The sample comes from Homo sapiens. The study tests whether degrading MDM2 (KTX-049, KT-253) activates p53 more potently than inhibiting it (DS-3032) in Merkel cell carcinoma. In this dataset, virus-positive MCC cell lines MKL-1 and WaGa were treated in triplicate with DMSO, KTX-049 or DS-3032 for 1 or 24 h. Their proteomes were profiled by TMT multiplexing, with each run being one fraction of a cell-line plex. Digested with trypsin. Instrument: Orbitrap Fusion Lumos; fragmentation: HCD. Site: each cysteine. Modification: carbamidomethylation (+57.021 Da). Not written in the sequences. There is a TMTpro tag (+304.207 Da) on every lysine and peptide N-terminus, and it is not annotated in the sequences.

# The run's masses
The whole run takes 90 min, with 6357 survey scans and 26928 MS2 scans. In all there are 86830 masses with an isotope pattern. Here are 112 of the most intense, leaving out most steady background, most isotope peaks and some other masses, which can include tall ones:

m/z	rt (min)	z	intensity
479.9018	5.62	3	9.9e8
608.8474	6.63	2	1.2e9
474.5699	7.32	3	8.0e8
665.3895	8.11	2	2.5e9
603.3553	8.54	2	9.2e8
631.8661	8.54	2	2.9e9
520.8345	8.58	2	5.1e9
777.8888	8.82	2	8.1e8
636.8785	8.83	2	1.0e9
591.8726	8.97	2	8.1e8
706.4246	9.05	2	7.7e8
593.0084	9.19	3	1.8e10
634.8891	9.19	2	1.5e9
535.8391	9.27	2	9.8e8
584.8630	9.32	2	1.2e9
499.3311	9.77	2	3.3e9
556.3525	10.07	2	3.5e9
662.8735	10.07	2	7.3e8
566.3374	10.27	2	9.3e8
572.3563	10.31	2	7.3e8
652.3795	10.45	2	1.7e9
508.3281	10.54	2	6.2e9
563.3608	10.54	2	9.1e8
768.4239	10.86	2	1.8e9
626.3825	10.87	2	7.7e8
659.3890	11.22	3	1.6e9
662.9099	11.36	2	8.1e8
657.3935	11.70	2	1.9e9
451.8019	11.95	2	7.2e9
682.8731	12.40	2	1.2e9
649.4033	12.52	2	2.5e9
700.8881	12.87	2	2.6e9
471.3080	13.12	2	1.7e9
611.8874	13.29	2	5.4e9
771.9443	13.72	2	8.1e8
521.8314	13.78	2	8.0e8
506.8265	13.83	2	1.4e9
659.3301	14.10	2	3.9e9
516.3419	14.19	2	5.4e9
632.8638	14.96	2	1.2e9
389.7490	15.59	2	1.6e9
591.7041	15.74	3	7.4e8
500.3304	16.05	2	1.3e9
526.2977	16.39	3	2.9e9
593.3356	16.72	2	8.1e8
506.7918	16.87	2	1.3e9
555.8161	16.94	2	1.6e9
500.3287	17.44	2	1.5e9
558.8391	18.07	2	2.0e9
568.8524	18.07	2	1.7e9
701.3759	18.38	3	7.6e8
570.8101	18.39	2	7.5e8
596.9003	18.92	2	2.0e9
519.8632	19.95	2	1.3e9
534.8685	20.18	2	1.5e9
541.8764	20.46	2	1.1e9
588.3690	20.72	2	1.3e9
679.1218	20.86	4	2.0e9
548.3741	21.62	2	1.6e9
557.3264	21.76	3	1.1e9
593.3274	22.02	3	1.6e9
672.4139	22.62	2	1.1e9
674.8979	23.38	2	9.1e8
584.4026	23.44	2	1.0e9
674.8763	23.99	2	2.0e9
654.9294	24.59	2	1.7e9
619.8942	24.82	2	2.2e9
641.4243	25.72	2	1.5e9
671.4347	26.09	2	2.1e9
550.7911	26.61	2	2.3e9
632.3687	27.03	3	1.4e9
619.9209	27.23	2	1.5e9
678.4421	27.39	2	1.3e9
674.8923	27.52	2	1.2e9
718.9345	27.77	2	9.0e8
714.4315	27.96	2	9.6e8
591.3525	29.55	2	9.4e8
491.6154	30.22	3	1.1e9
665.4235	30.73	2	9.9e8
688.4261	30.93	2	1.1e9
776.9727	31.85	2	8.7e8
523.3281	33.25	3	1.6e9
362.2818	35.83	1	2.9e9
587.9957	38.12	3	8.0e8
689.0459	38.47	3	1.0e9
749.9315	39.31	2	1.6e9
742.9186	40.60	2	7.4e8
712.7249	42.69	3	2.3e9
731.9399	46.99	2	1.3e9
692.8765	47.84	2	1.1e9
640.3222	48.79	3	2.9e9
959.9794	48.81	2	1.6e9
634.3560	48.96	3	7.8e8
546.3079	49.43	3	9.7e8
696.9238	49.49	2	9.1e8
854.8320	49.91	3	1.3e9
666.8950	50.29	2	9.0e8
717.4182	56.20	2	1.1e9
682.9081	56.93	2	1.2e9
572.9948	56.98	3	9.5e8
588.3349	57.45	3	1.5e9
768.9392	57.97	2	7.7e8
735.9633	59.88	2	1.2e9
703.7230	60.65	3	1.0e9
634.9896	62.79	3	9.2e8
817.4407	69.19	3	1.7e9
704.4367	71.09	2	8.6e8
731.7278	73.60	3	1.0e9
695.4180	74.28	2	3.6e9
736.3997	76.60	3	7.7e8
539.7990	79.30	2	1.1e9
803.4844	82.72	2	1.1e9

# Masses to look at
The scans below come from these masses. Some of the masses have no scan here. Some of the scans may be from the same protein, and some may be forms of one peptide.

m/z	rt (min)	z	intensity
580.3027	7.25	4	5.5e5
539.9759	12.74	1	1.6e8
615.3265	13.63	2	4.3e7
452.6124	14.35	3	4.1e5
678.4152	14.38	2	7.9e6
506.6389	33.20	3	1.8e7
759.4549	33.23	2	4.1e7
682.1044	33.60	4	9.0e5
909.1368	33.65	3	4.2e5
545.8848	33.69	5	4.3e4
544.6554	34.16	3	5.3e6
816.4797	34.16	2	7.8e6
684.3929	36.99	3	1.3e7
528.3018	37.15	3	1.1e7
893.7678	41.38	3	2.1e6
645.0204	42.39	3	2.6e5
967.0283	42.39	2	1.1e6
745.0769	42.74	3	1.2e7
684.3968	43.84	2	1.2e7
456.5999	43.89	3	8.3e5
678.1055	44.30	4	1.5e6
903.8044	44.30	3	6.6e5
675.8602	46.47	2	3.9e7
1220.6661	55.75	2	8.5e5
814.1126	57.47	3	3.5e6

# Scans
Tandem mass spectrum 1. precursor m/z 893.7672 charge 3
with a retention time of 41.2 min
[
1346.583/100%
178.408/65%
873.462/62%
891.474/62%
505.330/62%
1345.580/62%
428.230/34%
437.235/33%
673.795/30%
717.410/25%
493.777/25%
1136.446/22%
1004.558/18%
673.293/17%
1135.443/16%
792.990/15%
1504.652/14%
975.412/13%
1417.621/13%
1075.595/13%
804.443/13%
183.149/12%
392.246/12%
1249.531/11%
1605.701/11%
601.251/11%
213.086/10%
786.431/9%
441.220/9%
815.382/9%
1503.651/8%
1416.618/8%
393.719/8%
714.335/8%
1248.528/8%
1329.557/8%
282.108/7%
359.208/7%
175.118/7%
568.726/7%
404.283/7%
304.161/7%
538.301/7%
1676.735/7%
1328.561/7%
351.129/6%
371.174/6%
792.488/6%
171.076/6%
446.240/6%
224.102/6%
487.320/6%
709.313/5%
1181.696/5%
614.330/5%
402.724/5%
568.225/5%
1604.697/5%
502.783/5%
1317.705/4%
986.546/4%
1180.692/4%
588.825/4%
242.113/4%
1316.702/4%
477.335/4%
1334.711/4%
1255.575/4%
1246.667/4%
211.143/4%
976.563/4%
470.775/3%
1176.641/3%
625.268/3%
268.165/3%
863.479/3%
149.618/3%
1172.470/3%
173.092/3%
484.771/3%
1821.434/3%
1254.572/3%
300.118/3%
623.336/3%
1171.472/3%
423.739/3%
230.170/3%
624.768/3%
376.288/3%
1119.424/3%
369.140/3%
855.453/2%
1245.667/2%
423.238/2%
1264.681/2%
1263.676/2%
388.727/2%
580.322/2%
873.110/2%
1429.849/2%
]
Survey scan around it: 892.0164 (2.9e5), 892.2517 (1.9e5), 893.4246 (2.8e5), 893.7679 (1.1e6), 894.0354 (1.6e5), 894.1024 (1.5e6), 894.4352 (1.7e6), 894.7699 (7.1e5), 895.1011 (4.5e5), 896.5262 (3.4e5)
Fragment matches:
  175.118 y1 +R
  304.161 y2 +E
  441.220 y3 +H
  601.251 y4 +C
  714.335 y5 +L
  815.382 y6 +T
  975.412 y7 +C
  1135.443 y8 +C
  568.225 y8++
  1248.528 y9 +L
  624.768 y9++
  1345.580 y10 +P
  673.293 y10++
  1416.618 y11 +A
  1503.651 y12 +S
  1604.697 y13 +T
  392.246 b1 +S
  505.330 b2 +L
  717.410 b4 +PD
  804.443 b5 +S
  891.474 b6 +S
  1004.558 b7 +L
  1075.595 b8 +A
  1176.641 b9 +T
  1263.676 b10 +S
  1334.711 b11 +A
  1328.561 y10-NH3
  487.320 b2-H2O
  786.431 b5-H2O
  873.462 b6-H2O
  986.546 b7-H2O
  1245.667 b10-H2O
  1316.702 b11-H2O
  477.335 a2
  863.479 a6
  976.563 a7
  173.092 int AT
  183.149 int LP-CO
  211.143 int LP
  213.086 int PD
  282.108 int PDS-H2O
  300.118 int PDS
  371.174 int PLC
  625.268 y9++ isotope
  1136.446 y8 isotope
  1249.531 y9 isotope
  1264.681 b10 isotope
  1317.705 b11-H2O isotope
  1329.557 y10-NH3 isotope
  1346.583 y10 isotope
  1417.621 y11 isotope
  1504.652 y12 isotope
Matches:
1) SLPDSSLATSAPLCCTLCHER, firm
From: Interferon regulatory factor 2-binding protein 2 (IRF2BP2, Q7Z5L9)

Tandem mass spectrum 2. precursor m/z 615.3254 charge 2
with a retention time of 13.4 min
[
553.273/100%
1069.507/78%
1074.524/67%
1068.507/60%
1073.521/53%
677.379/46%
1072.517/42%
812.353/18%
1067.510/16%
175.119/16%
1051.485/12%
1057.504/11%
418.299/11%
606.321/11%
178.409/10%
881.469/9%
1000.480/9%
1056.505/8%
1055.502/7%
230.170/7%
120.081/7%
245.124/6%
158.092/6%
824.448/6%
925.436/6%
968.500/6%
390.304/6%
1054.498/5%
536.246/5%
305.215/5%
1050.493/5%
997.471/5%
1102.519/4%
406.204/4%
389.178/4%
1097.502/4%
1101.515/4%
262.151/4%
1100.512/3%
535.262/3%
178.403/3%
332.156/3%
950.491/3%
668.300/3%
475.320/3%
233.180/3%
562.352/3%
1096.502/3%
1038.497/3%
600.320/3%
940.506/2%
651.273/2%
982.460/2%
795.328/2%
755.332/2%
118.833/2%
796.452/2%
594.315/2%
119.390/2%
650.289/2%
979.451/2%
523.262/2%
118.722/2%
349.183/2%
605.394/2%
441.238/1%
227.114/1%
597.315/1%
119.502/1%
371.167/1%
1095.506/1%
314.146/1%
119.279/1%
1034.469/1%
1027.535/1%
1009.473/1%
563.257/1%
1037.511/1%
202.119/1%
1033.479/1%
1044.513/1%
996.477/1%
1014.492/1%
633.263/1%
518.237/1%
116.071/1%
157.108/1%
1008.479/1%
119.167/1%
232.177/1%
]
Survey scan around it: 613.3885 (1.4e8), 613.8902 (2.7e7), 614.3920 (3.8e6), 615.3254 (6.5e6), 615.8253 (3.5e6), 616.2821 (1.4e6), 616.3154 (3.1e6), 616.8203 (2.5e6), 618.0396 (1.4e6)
Fragment matches:
  175.119 y1 +R
  262.151 y2 +S
  349.183 y3 +S
  406.204 y4 +G
  553.273 y5 +F
  668.300 y6 +D
  755.332 y7 +S
  812.353 y8 +G
  418.299 b1 +L
  475.320 b2 +G
  562.352 b3 +S
  677.379 b4 +D
  824.448 b5 +F
  881.469 b6 +G
  968.500 b7 +S
  157.108 y1-H2O
  158.092 y1-NH3
  245.124 y2-NH3
  332.156 y3-NH3
  389.178 y4-NH3
  535.262 y5-H2O
  536.246 y5-NH3
  650.289 y6-H2O
  651.273 y6-NH3
  795.328 y8-NH3
  950.491 b7-H2O
  390.304 a1
  796.452 a5
  940.506 a7
  606.321 p-H2O++
  120.081 F immonium
  305.215 intact tag
Matches:
1) LGSDFGSSR, firm
From: Interferon regulatory factor 2-binding protein 2 (IRF2BP2, Q7Z5L9)

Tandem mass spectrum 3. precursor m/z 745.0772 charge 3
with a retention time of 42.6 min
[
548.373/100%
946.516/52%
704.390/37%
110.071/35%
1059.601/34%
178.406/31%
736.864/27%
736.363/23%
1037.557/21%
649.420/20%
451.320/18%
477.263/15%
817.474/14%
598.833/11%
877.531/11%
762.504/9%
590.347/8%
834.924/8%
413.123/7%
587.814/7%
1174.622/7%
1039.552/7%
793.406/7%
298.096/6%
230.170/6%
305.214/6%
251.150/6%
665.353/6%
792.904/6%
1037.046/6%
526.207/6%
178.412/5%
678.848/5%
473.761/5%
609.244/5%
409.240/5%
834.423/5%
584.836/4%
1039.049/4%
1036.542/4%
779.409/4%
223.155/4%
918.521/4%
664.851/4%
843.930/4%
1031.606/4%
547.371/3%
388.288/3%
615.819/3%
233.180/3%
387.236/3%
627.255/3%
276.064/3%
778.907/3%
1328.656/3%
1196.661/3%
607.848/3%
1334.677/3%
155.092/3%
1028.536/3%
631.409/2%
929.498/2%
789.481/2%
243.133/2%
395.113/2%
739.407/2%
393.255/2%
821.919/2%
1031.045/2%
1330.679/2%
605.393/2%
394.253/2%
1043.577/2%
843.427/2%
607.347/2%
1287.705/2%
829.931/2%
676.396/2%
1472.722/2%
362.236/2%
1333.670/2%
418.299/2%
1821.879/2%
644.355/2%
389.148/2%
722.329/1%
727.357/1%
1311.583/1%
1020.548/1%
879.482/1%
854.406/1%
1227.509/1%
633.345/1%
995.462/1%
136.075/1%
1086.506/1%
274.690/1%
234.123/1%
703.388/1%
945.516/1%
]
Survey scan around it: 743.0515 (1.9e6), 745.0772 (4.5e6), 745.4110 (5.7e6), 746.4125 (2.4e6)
Fragment matches:
  451.320 y1 +K
  548.373 y2 +P
  274.690 y2++
  649.420 y3 +T
  762.504 y4 +L
  877.531 y5 +D
  1037.557 y6 +C
  1174.622 y7 +H
  587.814 y7++
  1287.705 y8 +L
  644.355 y8++
  362.236 b1 +G
  477.263 b2 +D
  590.347 b3 +L
  704.390 b4 +N
  817.474 b5 +L
  946.516 b6 +E
  1059.601 b7 +L
  1196.661 b8 +H
  598.833 b8++
  678.848 b9++ +C
  736.363 b10++ +D
  792.904 b11++ +L
  843.427 b12++ +T
  631.409 y3-H2O
  929.498 b6-NH3
  727.357 b10-H2O++
  834.423 b12-H2O++
  676.396 a4
  789.481 a5
  918.521 a6
  1031.606 a7
  739.407 p-NH3+++
  223.155 int LH-CO
  243.133 int LE
  251.150 int LH
  276.064 int CD
  298.096 int HC
  389.148 int CDL
  413.123 int HCD
  526.207 int LHCD
  110.071 H immonium
  305.214 intact tag
  736.864 b10++ isotope
  793.406 b11++ isotope
  834.924 b12-H2O++ isotope
  843.930 b12++ isotope
Matches:
1) GDLNLELHCDLTPK, firm
From: RING-type E3 ubiquitin-protein ligase PPIL2 (PPIL2, Q13356)

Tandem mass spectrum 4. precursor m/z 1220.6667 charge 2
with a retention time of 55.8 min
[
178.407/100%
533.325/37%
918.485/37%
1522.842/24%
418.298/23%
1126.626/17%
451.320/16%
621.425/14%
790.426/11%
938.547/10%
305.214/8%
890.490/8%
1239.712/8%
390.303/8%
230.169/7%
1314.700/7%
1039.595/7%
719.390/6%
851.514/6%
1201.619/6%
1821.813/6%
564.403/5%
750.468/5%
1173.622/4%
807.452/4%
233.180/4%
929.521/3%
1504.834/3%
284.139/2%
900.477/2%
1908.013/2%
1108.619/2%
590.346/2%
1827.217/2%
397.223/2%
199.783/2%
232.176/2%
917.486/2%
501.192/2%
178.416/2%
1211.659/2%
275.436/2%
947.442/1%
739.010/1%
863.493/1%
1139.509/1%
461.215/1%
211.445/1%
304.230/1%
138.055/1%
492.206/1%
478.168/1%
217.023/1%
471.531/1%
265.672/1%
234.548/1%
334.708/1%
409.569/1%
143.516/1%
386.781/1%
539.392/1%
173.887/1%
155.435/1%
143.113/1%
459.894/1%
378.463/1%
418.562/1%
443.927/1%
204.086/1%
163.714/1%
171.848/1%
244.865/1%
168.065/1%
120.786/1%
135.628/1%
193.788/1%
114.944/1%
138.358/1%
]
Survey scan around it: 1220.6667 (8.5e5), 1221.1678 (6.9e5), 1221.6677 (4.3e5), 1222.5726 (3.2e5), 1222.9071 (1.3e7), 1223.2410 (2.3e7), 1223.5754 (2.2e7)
Fragment matches:
  451.320 y1 +K
  564.403 y2 +L
  621.425 y3 +G
  750.468 y4 +E
  851.514 y5 +T
  938.547 y6 +S
  1039.595 y7 +T
  1126.626 y8 +S
  1239.712 y9 +L
  1522.842 y11 +PW
  1908.013 y15
  418.298 b1 +I
  533.325 b2 +N[Deamidated]
  590.346 b3 +G
  719.390 b4 +E
  790.426 b5 +A
  918.485 b6 +Q
  1201.619 b8 +PW
  1314.700 b9 +L
  1108.619 y8-H2O
  1504.834 y11-H2O
  917.486 y14-NH3++
  900.477 b6-H2O
  390.303 a1
  890.490 a6
  1173.622 a8
  1211.659 p-H2O++
  284.139 int PW
  397.223 int PWL
  305.214 intact tag
Matches:
1) IN[Deamidated]GEAQPWLSTSTEGLK, firm
From: Interferon regulatory factor 2-binding protein 2 (IRF2BP2, Q7Z5L9)

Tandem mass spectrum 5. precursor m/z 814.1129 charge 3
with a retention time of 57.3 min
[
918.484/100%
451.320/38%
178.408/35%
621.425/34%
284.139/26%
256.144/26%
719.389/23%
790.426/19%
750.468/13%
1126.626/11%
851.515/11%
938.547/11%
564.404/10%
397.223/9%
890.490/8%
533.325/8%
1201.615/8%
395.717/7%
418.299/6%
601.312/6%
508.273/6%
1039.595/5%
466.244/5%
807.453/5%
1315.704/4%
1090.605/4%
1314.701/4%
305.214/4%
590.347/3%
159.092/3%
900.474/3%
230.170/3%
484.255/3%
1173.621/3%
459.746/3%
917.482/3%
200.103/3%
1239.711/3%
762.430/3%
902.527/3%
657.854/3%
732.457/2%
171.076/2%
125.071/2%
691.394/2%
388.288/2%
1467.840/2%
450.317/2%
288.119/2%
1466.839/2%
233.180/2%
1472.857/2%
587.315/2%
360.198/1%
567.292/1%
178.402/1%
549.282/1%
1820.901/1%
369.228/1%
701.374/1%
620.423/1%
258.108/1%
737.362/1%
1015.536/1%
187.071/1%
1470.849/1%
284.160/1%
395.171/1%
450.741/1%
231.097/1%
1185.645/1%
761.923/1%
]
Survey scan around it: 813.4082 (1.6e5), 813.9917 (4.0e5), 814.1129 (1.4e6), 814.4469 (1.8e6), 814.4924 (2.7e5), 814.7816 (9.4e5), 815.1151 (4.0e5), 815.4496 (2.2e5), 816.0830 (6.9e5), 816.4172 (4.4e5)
Same neutral mass as scan 4, in a different charge state, but 2 min later. Recurring here: scan 4's y2, y3, y4, y5, y6, y7, y8 and y9.
Fragment matches:
  451.320 y1 +K
  564.404 y2 +L
  621.425 y3 +G
  750.468 y4 +E
  851.515 y5 +T
  938.547 y6 +S
  1039.595 y7 +T
  1126.626 y8 +S
  1239.711 y9 +L
  761.923 y11++ +PW
  418.299 b1 +I
  533.325 b2 +N[Deamidated]
  590.347 b3 +G
  719.389 b4 +E
  790.426 b5 +A
  918.484 b6 +Q
  1015.536 b7 +P
  1201.615 b8 +W
  1314.701 b9 +L
  732.457 y4-H2O
  917.482 y14-NH3++
  701.374 b4-H2O
  900.474 b6-H2O
  691.394 a4
  762.430 a5
  890.490 a6
  1173.621 a8
  187.071 int GE
  200.103 int AQ
  231.097 int TE
  256.144 int PW-CO
  258.108 int GEA
  284.139 int PW
  288.119 int TEG
  397.223 int PWL
  484.255 int PWLS
  159.092 W immonium
  305.214 intact tag
  1315.704 b9 isotope
Matches:
1) IN[Deamidated]GEAQPWLSTSTEGLK, firm
From: Interferon regulatory factor 2-binding protein 2 (IRF2BP2, Q7Z5L9)

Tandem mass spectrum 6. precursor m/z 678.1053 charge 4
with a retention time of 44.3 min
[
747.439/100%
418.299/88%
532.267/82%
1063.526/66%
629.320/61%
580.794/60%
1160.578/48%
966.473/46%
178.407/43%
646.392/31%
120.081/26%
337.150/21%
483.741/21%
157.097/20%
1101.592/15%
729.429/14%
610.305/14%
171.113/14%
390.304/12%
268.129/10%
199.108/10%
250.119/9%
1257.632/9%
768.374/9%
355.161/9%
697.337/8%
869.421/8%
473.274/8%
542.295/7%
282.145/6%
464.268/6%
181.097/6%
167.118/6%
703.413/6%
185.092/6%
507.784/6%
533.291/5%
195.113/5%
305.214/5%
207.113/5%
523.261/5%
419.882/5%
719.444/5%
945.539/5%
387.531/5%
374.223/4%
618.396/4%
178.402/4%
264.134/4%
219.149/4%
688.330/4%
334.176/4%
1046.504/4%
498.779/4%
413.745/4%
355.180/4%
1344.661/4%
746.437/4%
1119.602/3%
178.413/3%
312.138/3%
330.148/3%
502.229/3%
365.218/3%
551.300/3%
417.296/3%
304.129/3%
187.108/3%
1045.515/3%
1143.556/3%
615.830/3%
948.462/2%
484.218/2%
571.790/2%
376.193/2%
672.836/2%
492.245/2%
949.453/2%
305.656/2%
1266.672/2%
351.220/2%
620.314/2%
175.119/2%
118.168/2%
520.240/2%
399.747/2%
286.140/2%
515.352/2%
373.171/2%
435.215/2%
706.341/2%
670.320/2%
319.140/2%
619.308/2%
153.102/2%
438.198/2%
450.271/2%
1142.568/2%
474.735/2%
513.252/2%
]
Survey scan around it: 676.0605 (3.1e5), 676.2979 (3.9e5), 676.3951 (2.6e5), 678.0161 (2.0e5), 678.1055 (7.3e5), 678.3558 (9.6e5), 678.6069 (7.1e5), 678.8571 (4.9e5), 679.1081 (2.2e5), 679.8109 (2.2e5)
Fragment matches:
  175.119 y1 +R
  376.193 y3 +SN
  513.252 y4 +H
  610.305 y5 +P
  305.656 y5++
  697.337 y6 +S
  768.374 y7 +A
  869.421 y8 +T
  435.215 y8++
  966.473 y9 +P
  483.741 y9++
  1063.526 y10 +P
  532.267 y10++
  355.180 y10+++
  1160.578 y11 +P
  580.794 y11++
  387.531 y11+++
  1257.632 y12 +P
  629.320 y12++
  419.882 y12+++
  1344.661 y13 +S
  672.836 y13++
  418.299 b1 +I
  515.352 b2 +P
  646.392 b3 +M
  747.439 b4 +T
  945.539 b6 +PT
  1119.602 b8 +SS
  1266.672 b9 +F
  948.462 y9-H2O
  949.453 y9-NH3
  474.735 y9-H2O++
  1045.515 y10-H2O
  1046.504 y10-NH3
  523.261 y10-H2O++
  1142.568 y11-H2O
  1143.556 y11-NH3
  571.790 y11-H2O++
  620.314 y12-H2O++
  729.429 b4-H2O
  1101.592 b8-H2O
  390.304 a1
  618.396 a3
  719.444 a4
  157.097 int SP-CO
  167.118 int PP-CO
  171.113 int TP-CO
  181.097 int TP-H2O
  185.092 int SP
  187.108 int VS
  195.113 int PP
  199.108 int TP
  264.134 int SPP-H2O
  268.129 int PTS-H2O
  282.145 int SPP
  286.140 int PTS
  312.138 int PMT-H2O
  330.148 int PMT
  334.176 int SFV
  373.171 int PTSS
  520.240 int PTSSF
  619.308 int PTSSFV
  120.081 F immonium
  305.214 intact tag
Matches:
1) IPMTPTSSFVSPPPPTASPHSNR, firm
From: Interferon regulatory factor 2-binding protein 2 (IRF2BP2, Q7Z5L9)

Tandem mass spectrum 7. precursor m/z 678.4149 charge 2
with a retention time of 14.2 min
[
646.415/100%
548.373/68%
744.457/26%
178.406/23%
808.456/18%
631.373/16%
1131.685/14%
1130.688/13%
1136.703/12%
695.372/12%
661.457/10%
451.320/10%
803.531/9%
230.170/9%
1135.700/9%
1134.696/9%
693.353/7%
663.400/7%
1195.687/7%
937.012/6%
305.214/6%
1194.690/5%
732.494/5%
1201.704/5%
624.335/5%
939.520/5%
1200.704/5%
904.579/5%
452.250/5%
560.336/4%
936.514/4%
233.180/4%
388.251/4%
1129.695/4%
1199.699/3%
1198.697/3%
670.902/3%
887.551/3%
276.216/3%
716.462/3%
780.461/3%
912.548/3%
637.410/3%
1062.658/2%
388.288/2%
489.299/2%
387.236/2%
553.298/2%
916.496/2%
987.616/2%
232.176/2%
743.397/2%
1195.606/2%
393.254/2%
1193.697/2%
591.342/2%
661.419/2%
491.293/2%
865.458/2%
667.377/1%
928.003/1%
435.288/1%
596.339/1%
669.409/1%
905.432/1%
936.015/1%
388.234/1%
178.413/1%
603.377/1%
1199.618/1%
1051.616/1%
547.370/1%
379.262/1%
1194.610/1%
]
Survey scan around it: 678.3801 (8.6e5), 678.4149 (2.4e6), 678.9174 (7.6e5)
Fragment matches:
  451.320 y1 +K
  548.373 y2 +P
  661.457 y3 +L
  732.494 y4 +A
  803.531 y5 +A
  904.579 y6 +T
  452.250 b1 +M[Oxidation]
  553.298 b2 +T
  624.335 b3 +A
  695.372 b4 +A
  808.456 b5 +L
  887.551 y6-NH3
  489.299 b2-CH4SO
  560.336 b3-CH4SO
  631.373 b4-CH4SO
  744.457 b5-CH4SO
  596.339 a3
  667.377 a4
  780.461 a5
  646.415 p-CH4SO++
  669.409 p-H2O++
  305.214 intact tag
Matches:
1) M[Oxidation]TAALPK, firm
From: Neuroendocrine convertase 1 (PCSK1, P29120)

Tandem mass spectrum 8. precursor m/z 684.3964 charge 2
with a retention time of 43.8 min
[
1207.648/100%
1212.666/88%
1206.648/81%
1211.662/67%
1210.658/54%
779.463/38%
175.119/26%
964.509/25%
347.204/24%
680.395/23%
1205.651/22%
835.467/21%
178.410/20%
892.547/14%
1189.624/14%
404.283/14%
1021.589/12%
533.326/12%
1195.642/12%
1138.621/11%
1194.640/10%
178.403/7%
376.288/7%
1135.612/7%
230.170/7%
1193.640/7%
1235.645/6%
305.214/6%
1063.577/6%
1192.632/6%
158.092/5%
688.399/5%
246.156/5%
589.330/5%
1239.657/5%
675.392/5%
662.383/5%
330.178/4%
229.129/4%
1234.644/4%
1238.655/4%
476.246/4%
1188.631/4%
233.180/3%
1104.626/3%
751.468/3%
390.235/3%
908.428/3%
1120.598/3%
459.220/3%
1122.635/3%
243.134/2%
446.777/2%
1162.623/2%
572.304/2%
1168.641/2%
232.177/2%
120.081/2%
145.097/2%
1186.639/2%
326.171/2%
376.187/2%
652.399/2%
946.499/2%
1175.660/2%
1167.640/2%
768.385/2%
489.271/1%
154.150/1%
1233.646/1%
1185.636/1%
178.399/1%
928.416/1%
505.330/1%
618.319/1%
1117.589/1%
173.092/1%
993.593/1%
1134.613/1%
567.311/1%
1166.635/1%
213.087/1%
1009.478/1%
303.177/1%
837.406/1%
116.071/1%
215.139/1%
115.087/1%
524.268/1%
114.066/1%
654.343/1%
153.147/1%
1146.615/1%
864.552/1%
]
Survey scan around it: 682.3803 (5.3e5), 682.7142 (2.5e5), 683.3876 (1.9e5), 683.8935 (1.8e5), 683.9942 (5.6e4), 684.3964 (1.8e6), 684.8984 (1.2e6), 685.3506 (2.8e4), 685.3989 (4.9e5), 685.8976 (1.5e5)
Fragment matches:
  175.119 y1 +R
  246.156 y2 +A
  347.204 y3 +T
  476.246 y4 +E
  589.330 y5 +I
  688.399 y6 +V
  835.467 y7 +F
  964.509 y8 +E
  404.283 b1 +V
  533.326 b2 +E
  680.395 b3 +F
  779.463 b4 +V
  892.547 b5 +I
  1021.589 b6 +E
  1122.635 b7 +T
  158.092 y1-NH3
  229.129 y2-NH3
  330.178 y3-NH3
  459.220 y4-NH3
  572.304 y5-NH3
  946.499 y8-H2O
  662.383 b3-H2O
  1104.626 b7-H2O
  1175.660 b8-H2O
  376.288 a1
  505.330 a2
  652.399 a3
  751.468 a4
  864.552 a5
  993.593 a6
  675.392 p-H2O++
  376.187 int EFV
  489.271 int EFVI
  120.081 F immonium
  305.214 intact tag
Matches:
1) VEFVIETAR, firm
From: Interferon regulatory factor 2-binding protein 2 (IRF2BP2, Q7Z5L9)

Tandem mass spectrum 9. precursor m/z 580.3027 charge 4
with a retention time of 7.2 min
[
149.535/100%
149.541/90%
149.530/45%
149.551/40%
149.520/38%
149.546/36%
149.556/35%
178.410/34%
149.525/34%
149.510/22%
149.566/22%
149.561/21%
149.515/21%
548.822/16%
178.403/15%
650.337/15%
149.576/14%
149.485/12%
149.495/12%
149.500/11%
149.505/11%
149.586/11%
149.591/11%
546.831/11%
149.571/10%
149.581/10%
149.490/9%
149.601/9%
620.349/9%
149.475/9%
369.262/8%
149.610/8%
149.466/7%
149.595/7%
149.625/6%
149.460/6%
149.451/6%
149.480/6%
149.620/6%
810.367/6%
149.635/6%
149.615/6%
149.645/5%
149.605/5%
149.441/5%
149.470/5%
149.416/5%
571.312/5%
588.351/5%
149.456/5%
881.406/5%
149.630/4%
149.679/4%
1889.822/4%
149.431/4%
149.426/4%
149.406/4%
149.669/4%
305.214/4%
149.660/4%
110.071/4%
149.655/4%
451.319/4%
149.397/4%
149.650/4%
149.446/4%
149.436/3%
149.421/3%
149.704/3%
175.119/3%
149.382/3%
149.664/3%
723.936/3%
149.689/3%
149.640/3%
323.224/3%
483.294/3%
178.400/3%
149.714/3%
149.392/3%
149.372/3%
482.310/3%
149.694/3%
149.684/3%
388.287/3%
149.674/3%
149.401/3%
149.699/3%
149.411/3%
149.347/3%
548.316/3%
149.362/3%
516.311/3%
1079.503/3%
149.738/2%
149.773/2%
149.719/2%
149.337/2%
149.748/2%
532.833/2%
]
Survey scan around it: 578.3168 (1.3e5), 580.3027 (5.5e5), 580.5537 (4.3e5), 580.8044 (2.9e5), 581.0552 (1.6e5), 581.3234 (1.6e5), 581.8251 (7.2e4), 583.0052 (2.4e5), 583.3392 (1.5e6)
Fragment matches:
  175.119 y1 +R
  650.337 y6
  810.367 y7 +C
  881.406 y8 +A
  1079.503 y10 +PT
  369.262 b1++ +K
  482.310 b3++ +PE
  546.831 b4++ +E
  620.349 b5++ +M[Oxidation]
  110.071 H immonium
  305.214 intact tag
Matches:
1) KPEEM[Oxidation]PTACPGHSPR, good
From: SWI/SNF-related matrix-associated actin-dependent regulator of chromatin subfamily A-like protein 1 (SMARCAL1, Q9NZC9)

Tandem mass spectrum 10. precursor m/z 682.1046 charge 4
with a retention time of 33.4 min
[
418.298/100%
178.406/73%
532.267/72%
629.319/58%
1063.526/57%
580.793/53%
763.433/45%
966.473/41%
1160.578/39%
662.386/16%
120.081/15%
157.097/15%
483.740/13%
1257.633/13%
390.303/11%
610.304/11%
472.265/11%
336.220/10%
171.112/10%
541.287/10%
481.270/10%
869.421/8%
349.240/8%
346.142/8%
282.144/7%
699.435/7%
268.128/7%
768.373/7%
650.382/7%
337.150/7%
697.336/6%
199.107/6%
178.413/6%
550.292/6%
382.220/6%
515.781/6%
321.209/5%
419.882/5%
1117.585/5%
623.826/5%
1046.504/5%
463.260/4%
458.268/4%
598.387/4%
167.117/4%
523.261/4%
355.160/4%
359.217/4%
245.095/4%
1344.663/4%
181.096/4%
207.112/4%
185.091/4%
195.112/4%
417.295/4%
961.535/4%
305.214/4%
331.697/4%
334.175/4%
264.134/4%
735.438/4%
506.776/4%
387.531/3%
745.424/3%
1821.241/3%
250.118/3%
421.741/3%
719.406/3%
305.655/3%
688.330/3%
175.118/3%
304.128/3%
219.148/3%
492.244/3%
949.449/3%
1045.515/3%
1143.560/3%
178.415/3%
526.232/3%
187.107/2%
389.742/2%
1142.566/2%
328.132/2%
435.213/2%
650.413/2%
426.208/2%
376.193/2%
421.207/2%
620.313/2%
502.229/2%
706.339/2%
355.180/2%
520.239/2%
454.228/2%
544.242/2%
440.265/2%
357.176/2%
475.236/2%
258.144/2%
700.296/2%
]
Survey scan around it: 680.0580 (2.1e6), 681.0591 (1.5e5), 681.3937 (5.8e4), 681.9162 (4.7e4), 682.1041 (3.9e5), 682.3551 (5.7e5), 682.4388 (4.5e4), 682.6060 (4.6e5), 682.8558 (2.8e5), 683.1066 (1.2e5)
Against scan 6, this peptide measures about 16.00 Da heavier. Recurring here: scan 6's y10+++, y11, y11++, y11+++, y12, y12++, y12+++ and y13. Moved by the same mass: that scan's b3 to 662.386, b4 to 763.433, b6 to 961.535.
Fragment matches:
  175.118 y1 +R
  376.193 y3 +SN
  610.304 y5 +PH
  305.655 y5++
  697.336 y6 +S
  768.373 y7 +A
  869.421 y8 +T
  435.213 y8++
  966.473 y9 +P
  483.740 y9++
  1063.526 y10 +P
  532.267 y10++
  355.180 y10+++
  1160.578 y11 +P
  580.793 y11++
  387.531 y11+++
  1257.633 y12 +P
  629.319 y12++
  419.882 y12+++
  1344.663 y13 +S
  418.298 b1 +I
  662.386 b3 +PM[Oxidation]
  763.433 b4 +T
  961.535 b6 +PT
  426.208 y8-H2O++
  949.449 y9-NH3
  1045.515 y10-H2O
  1046.504 y10-NH3
  523.261 y10-H2O++
  1142.566 y11-H2O
  1143.560 y11-NH3
  620.313 y12-H2O++
  598.387 b3-CH4SO
  699.435 b4-CH4SO
  745.424 b4-H2O
  1117.585 b8-H2O
  390.303 a1
  735.438 a4
  157.097 int SP-CO
  167.117 int PP-CO
  171.112 int TP-CO
  181.096 int TP-H2O
  185.091 int SP
  187.107 int VS
  195.112 int PP
  199.107 int TP
  245.095 int PM[Oxidation]
  264.134 int SPP-H2O
  282.144 int SPP
  328.132 int PM[Oxidation]T-H2O
  334.175 int SFV
  346.142 int PM[Oxidation]T
  357.176 int PTAS
  421.207 int SSFV
  454.228 int PPTAS
  520.239 int PTSSF
  544.242 int PM[Oxidation]TPT
  120.081 F immonium
  305.214 intact tag
Matches:
1) IPM[Oxidation]TPTSSFVSPPPPTASPHSNR, firm
From: Interferon regulatory factor 2-binding protein 2 (IRF2BP2, Q7Z5L9)

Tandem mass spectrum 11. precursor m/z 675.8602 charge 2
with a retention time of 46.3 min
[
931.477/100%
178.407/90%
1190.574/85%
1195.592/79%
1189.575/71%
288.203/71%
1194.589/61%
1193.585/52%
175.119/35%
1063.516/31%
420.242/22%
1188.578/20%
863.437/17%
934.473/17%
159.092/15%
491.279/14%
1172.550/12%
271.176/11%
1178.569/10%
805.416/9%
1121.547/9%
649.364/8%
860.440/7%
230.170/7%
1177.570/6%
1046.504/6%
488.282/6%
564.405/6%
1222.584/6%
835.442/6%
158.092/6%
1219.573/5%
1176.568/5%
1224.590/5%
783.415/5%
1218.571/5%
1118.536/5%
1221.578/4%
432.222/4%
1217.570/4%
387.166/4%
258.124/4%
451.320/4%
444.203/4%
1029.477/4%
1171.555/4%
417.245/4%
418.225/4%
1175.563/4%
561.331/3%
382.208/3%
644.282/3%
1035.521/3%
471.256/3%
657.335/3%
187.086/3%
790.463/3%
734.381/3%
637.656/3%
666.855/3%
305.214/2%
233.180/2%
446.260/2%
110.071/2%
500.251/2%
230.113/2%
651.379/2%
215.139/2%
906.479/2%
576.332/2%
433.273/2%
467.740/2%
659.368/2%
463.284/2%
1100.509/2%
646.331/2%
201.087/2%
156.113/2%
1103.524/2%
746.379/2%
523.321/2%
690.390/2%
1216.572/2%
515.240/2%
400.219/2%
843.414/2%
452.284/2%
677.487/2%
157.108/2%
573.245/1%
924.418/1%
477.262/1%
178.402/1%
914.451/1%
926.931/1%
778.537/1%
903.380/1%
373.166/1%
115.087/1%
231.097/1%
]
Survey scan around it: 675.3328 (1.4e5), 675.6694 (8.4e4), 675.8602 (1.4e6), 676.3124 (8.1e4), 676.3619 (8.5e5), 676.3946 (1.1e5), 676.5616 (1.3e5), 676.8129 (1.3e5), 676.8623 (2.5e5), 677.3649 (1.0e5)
Fragment matches:
  175.119 y1 +R
  288.203 y2 +I
  417.245 y3 +E
  488.282 y4 +A
  860.440 y6 +WW
  931.477 y7 +A
  420.242 b1 +D
  491.279 b2 +A
  863.437 b4 +WW
  934.473 b5 +A
  1063.516 b6 +E
  157.108 y1-H2O
  158.092 y1-NH3
  271.176 y2-NH3
  400.219 y3-NH3
  471.256 y4-NH3
  657.335 y5-NH3
  843.414 y6-NH3
  914.451 y7-NH3
  463.284 a2
  649.364 a3
  835.442 a4
  906.479 a5
  1035.521 a6
  666.855 p-H2O++
  387.166 int WAE
  444.203 int AWW
  500.251 int WAEI
  515.240 int AWWA
  573.245 int WWAE
  159.092 W immonium
  305.214 intact tag
Matches:
1) DAWWAEIR, firm
From: C2 domain-containing protein 5 (C2CD5, Q86YS7)

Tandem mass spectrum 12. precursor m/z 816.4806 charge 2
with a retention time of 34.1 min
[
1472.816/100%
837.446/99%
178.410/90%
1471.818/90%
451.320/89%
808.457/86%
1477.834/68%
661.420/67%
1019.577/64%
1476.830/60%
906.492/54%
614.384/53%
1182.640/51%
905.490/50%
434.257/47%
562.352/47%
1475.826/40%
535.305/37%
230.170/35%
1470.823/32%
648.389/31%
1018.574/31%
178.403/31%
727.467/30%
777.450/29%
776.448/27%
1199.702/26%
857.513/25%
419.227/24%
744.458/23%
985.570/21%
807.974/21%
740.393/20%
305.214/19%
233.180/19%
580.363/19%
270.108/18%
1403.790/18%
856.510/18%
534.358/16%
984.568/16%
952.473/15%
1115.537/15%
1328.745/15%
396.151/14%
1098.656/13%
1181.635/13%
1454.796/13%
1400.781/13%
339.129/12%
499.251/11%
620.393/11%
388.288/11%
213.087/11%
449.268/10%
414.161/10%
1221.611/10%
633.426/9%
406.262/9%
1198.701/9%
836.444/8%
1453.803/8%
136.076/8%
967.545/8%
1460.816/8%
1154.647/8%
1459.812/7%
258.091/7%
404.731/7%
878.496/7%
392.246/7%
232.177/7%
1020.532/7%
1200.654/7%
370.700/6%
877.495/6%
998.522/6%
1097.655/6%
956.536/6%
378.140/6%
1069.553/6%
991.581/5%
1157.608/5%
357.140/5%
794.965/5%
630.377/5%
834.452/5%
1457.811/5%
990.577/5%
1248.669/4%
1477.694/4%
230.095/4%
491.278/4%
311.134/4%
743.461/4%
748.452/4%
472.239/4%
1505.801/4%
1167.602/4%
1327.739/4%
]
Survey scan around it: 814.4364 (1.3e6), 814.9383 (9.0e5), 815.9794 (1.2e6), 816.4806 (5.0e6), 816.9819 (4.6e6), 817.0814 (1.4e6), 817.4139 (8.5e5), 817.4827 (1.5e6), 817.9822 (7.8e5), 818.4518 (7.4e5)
Fragment matches:
  451.320 y1 +K
  614.384 y2 +Y
  727.467 y3 +L
  856.510 y4 +E
  984.568 y5 +Q
  1097.655 y6 +L
  1198.701 y7 +T
  434.257 b1 +E
  535.305 b2 +T
  648.389 b3 +L
  776.448 b4 +Q
  905.490 b5 +E
  1018.574 b6 +L
  1181.635 b7 +Y
  967.545 y5-NH3
  630.377 b3-H2O
  406.262 a1
  620.393 a3
  748.452 a4
  877.495 a5
  990.577 a6
  472.239 int TLQE
  136.076 Y immonium
  305.214 intact tag
  878.496 a5 isotope
  906.492 b5 isotope
  991.581 a6 isotope
Matches:
1) ETLQELYK, firm
From: RING-type E3 ubiquitin-protein ligase PPIL2 (PPIL2, Q13356)

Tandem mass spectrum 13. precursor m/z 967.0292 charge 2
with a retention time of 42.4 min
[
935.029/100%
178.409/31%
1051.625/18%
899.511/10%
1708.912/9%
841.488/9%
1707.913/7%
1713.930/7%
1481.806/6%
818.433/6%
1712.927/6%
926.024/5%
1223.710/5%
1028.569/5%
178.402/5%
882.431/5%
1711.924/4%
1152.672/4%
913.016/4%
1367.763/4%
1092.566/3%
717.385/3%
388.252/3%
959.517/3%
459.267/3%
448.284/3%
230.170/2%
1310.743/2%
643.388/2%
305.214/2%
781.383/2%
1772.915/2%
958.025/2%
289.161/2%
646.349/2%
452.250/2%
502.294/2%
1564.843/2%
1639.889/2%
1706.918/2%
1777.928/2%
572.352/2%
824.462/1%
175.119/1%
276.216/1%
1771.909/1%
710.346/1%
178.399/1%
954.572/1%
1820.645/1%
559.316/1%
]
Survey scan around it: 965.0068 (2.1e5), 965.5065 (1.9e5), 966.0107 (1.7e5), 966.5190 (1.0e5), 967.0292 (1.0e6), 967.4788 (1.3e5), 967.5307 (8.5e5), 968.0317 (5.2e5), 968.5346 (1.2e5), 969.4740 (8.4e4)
Fragment matches:
  175.119 y1 +R
  289.161 y3 +GG
  459.267 y5 +GL
  572.352 y6 +L
  643.388 y7 +A
  841.488 y9 +PT
  954.572 y10 +L
  1051.625 y11 +P
  1152.672 y12 +T
  1223.710 y13 +A
  1310.743 y14 +S
  1367.763 y15 +G
  1481.806 y16 +N
  452.250 b1 +M[Oxidation]
  710.346 b4 +NGS
  781.383 b5 +A
  882.431 b6 +T
  1092.566 b8 +PL
  824.462 y9-NH3
  502.294 b2-CH4SO
  559.316 b3-CH4SO
  646.349 b4-CH4SO
  717.385 b5-CH4SO
  818.433 b6-CH4SO
  1028.569 b8-CH4SO
  935.029 p-CH4SO++
  958.025 p-H2O++
  305.214 intact tag
Matches:
1) M[Oxidation]NGSATPLPTALGLGGR, firm
From: Interferon regulatory factor 2-binding protein 2 (IRF2BP2, Q7Z5L9)

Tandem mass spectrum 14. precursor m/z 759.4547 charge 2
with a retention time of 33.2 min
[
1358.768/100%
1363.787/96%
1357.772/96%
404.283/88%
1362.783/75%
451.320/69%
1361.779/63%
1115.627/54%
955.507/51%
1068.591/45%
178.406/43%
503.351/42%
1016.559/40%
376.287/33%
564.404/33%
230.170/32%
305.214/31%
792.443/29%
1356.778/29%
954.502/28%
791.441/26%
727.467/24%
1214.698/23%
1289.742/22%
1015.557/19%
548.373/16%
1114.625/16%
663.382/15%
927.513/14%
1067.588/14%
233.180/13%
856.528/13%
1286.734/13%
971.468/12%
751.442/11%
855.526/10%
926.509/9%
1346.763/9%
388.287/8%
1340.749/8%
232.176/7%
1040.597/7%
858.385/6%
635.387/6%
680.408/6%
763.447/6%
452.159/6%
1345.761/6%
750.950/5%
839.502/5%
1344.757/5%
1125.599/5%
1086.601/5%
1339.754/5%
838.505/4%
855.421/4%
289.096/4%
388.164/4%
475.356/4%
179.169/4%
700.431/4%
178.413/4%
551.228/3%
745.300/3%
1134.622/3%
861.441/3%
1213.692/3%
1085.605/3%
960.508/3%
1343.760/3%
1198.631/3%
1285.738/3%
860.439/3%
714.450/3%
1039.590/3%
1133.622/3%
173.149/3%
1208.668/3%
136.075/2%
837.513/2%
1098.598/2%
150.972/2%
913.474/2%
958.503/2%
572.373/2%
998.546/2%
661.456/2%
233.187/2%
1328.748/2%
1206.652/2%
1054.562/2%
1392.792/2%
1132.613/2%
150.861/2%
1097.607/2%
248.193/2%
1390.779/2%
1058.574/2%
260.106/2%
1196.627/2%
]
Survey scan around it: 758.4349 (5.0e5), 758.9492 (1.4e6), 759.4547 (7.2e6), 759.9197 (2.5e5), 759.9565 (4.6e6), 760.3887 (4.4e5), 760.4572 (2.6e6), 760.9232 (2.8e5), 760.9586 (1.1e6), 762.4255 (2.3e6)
Fragment matches:
  451.320 y1 +K
  564.404 y2 +L
  727.467 y3 +Y
  855.526 y4 +Q
  1015.557 y5 +C
  1114.625 y6 +V
  404.283 b1 +V
  503.351 b2 +V
  663.382 b3 +C
  791.441 b4 +Q
  954.502 b5 +Y
  1067.588 b6 +L
  837.513 y4-H2O
  838.505 y4-NH3
  1097.607 y6-NH3
  376.287 a1
  475.356 a2
  635.387 a3
  763.447 a4
  926.509 a5
  1039.590 a6
  388.164 int VCQ
  452.159 int CQY
  551.228 int VCQY
  136.075 Y immonium
  305.214 intact tag
Matches:
1) VVCQYLK, firm
From: Lysosomal Pro-X carboxypeptidase (PRCP, P42785)

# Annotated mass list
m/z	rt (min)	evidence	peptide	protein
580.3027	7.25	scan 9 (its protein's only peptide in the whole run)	KPEEM[Oxidation]PTACPGHSPR	SMARCAL1 (rests on one peptide)
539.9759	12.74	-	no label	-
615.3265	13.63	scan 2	LGSDFGSSR	IRF2BP2
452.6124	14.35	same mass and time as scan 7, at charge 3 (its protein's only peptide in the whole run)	M[Oxidation]TAALPK	PCSK1 (rests on one peptide)
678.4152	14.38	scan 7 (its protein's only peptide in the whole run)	M[Oxidation]TAALPK	PCSK1 (rests on one peptide)
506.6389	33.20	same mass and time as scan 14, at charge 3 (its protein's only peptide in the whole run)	VVCQYLK	PRCP (rests on one peptide)
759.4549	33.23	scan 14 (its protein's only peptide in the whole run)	VVCQYLK	PRCP (rests on one peptide)
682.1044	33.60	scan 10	IPM[Oxidation]TPTSSFVSPPPPTASPHSNR	IRF2BP2
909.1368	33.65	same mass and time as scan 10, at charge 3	IPM[Oxidation]TPTSSFVSPPPPTASPHSNR	IRF2BP2
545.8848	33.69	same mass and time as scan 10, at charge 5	IPM[Oxidation]TPTSSFVSPPPPTASPHSNR	IRF2BP2
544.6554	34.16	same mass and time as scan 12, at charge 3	ETLQELYK	PPIL2
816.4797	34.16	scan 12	ETLQELYK	PPIL2
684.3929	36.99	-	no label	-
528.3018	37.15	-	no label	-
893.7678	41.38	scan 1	SLPDSSLATSAPLCCTLCHER	IRF2BP2
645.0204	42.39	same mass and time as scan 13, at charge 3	M[Oxidation]NGSATPLPTALGLGGR	IRF2BP2
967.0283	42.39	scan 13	M[Oxidation]NGSATPLPTALGLGGR	IRF2BP2
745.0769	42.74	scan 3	GDLNLELHCDLTPK	PPIL2
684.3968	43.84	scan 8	VEFVIETAR	IRF2BP2
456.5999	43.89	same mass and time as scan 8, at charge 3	VEFVIETAR	IRF2BP2
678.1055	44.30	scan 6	IPMTPTSSFVSPPPPTASPHSNR	IRF2BP2
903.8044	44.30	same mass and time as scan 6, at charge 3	IPMTPTSSFVSPPPPTASPHSNR	IRF2BP2
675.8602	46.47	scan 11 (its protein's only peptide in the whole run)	DAWWAEIR	C2CD5 (rests on one peptide)
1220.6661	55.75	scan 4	IN[Deamidated]GEAQPWLSTSTEGLK	IRF2BP2
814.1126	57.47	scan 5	IN[Deamidated]GEAQPWLSTSTEGLK	IRF2BP2

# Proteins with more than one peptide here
- Scans 1, 2, 4, 5, 6, 8, 10 and 13: 6 peptides of Interferon regulatory factor 2-binding protein 2 (IRF2BP2, Q7Z5L9). These scans cover residues 49-57, 129-137, 192-208, 372-411 and 492-512 of its 587 residues.
- Scans 3 and 12: 2 peptides of RING-type E3 ubiquitin-protein ligase PPIL2 (PPIL2, Q13356). These scans cover residues 206-213 and 289-302 of its 520 residues.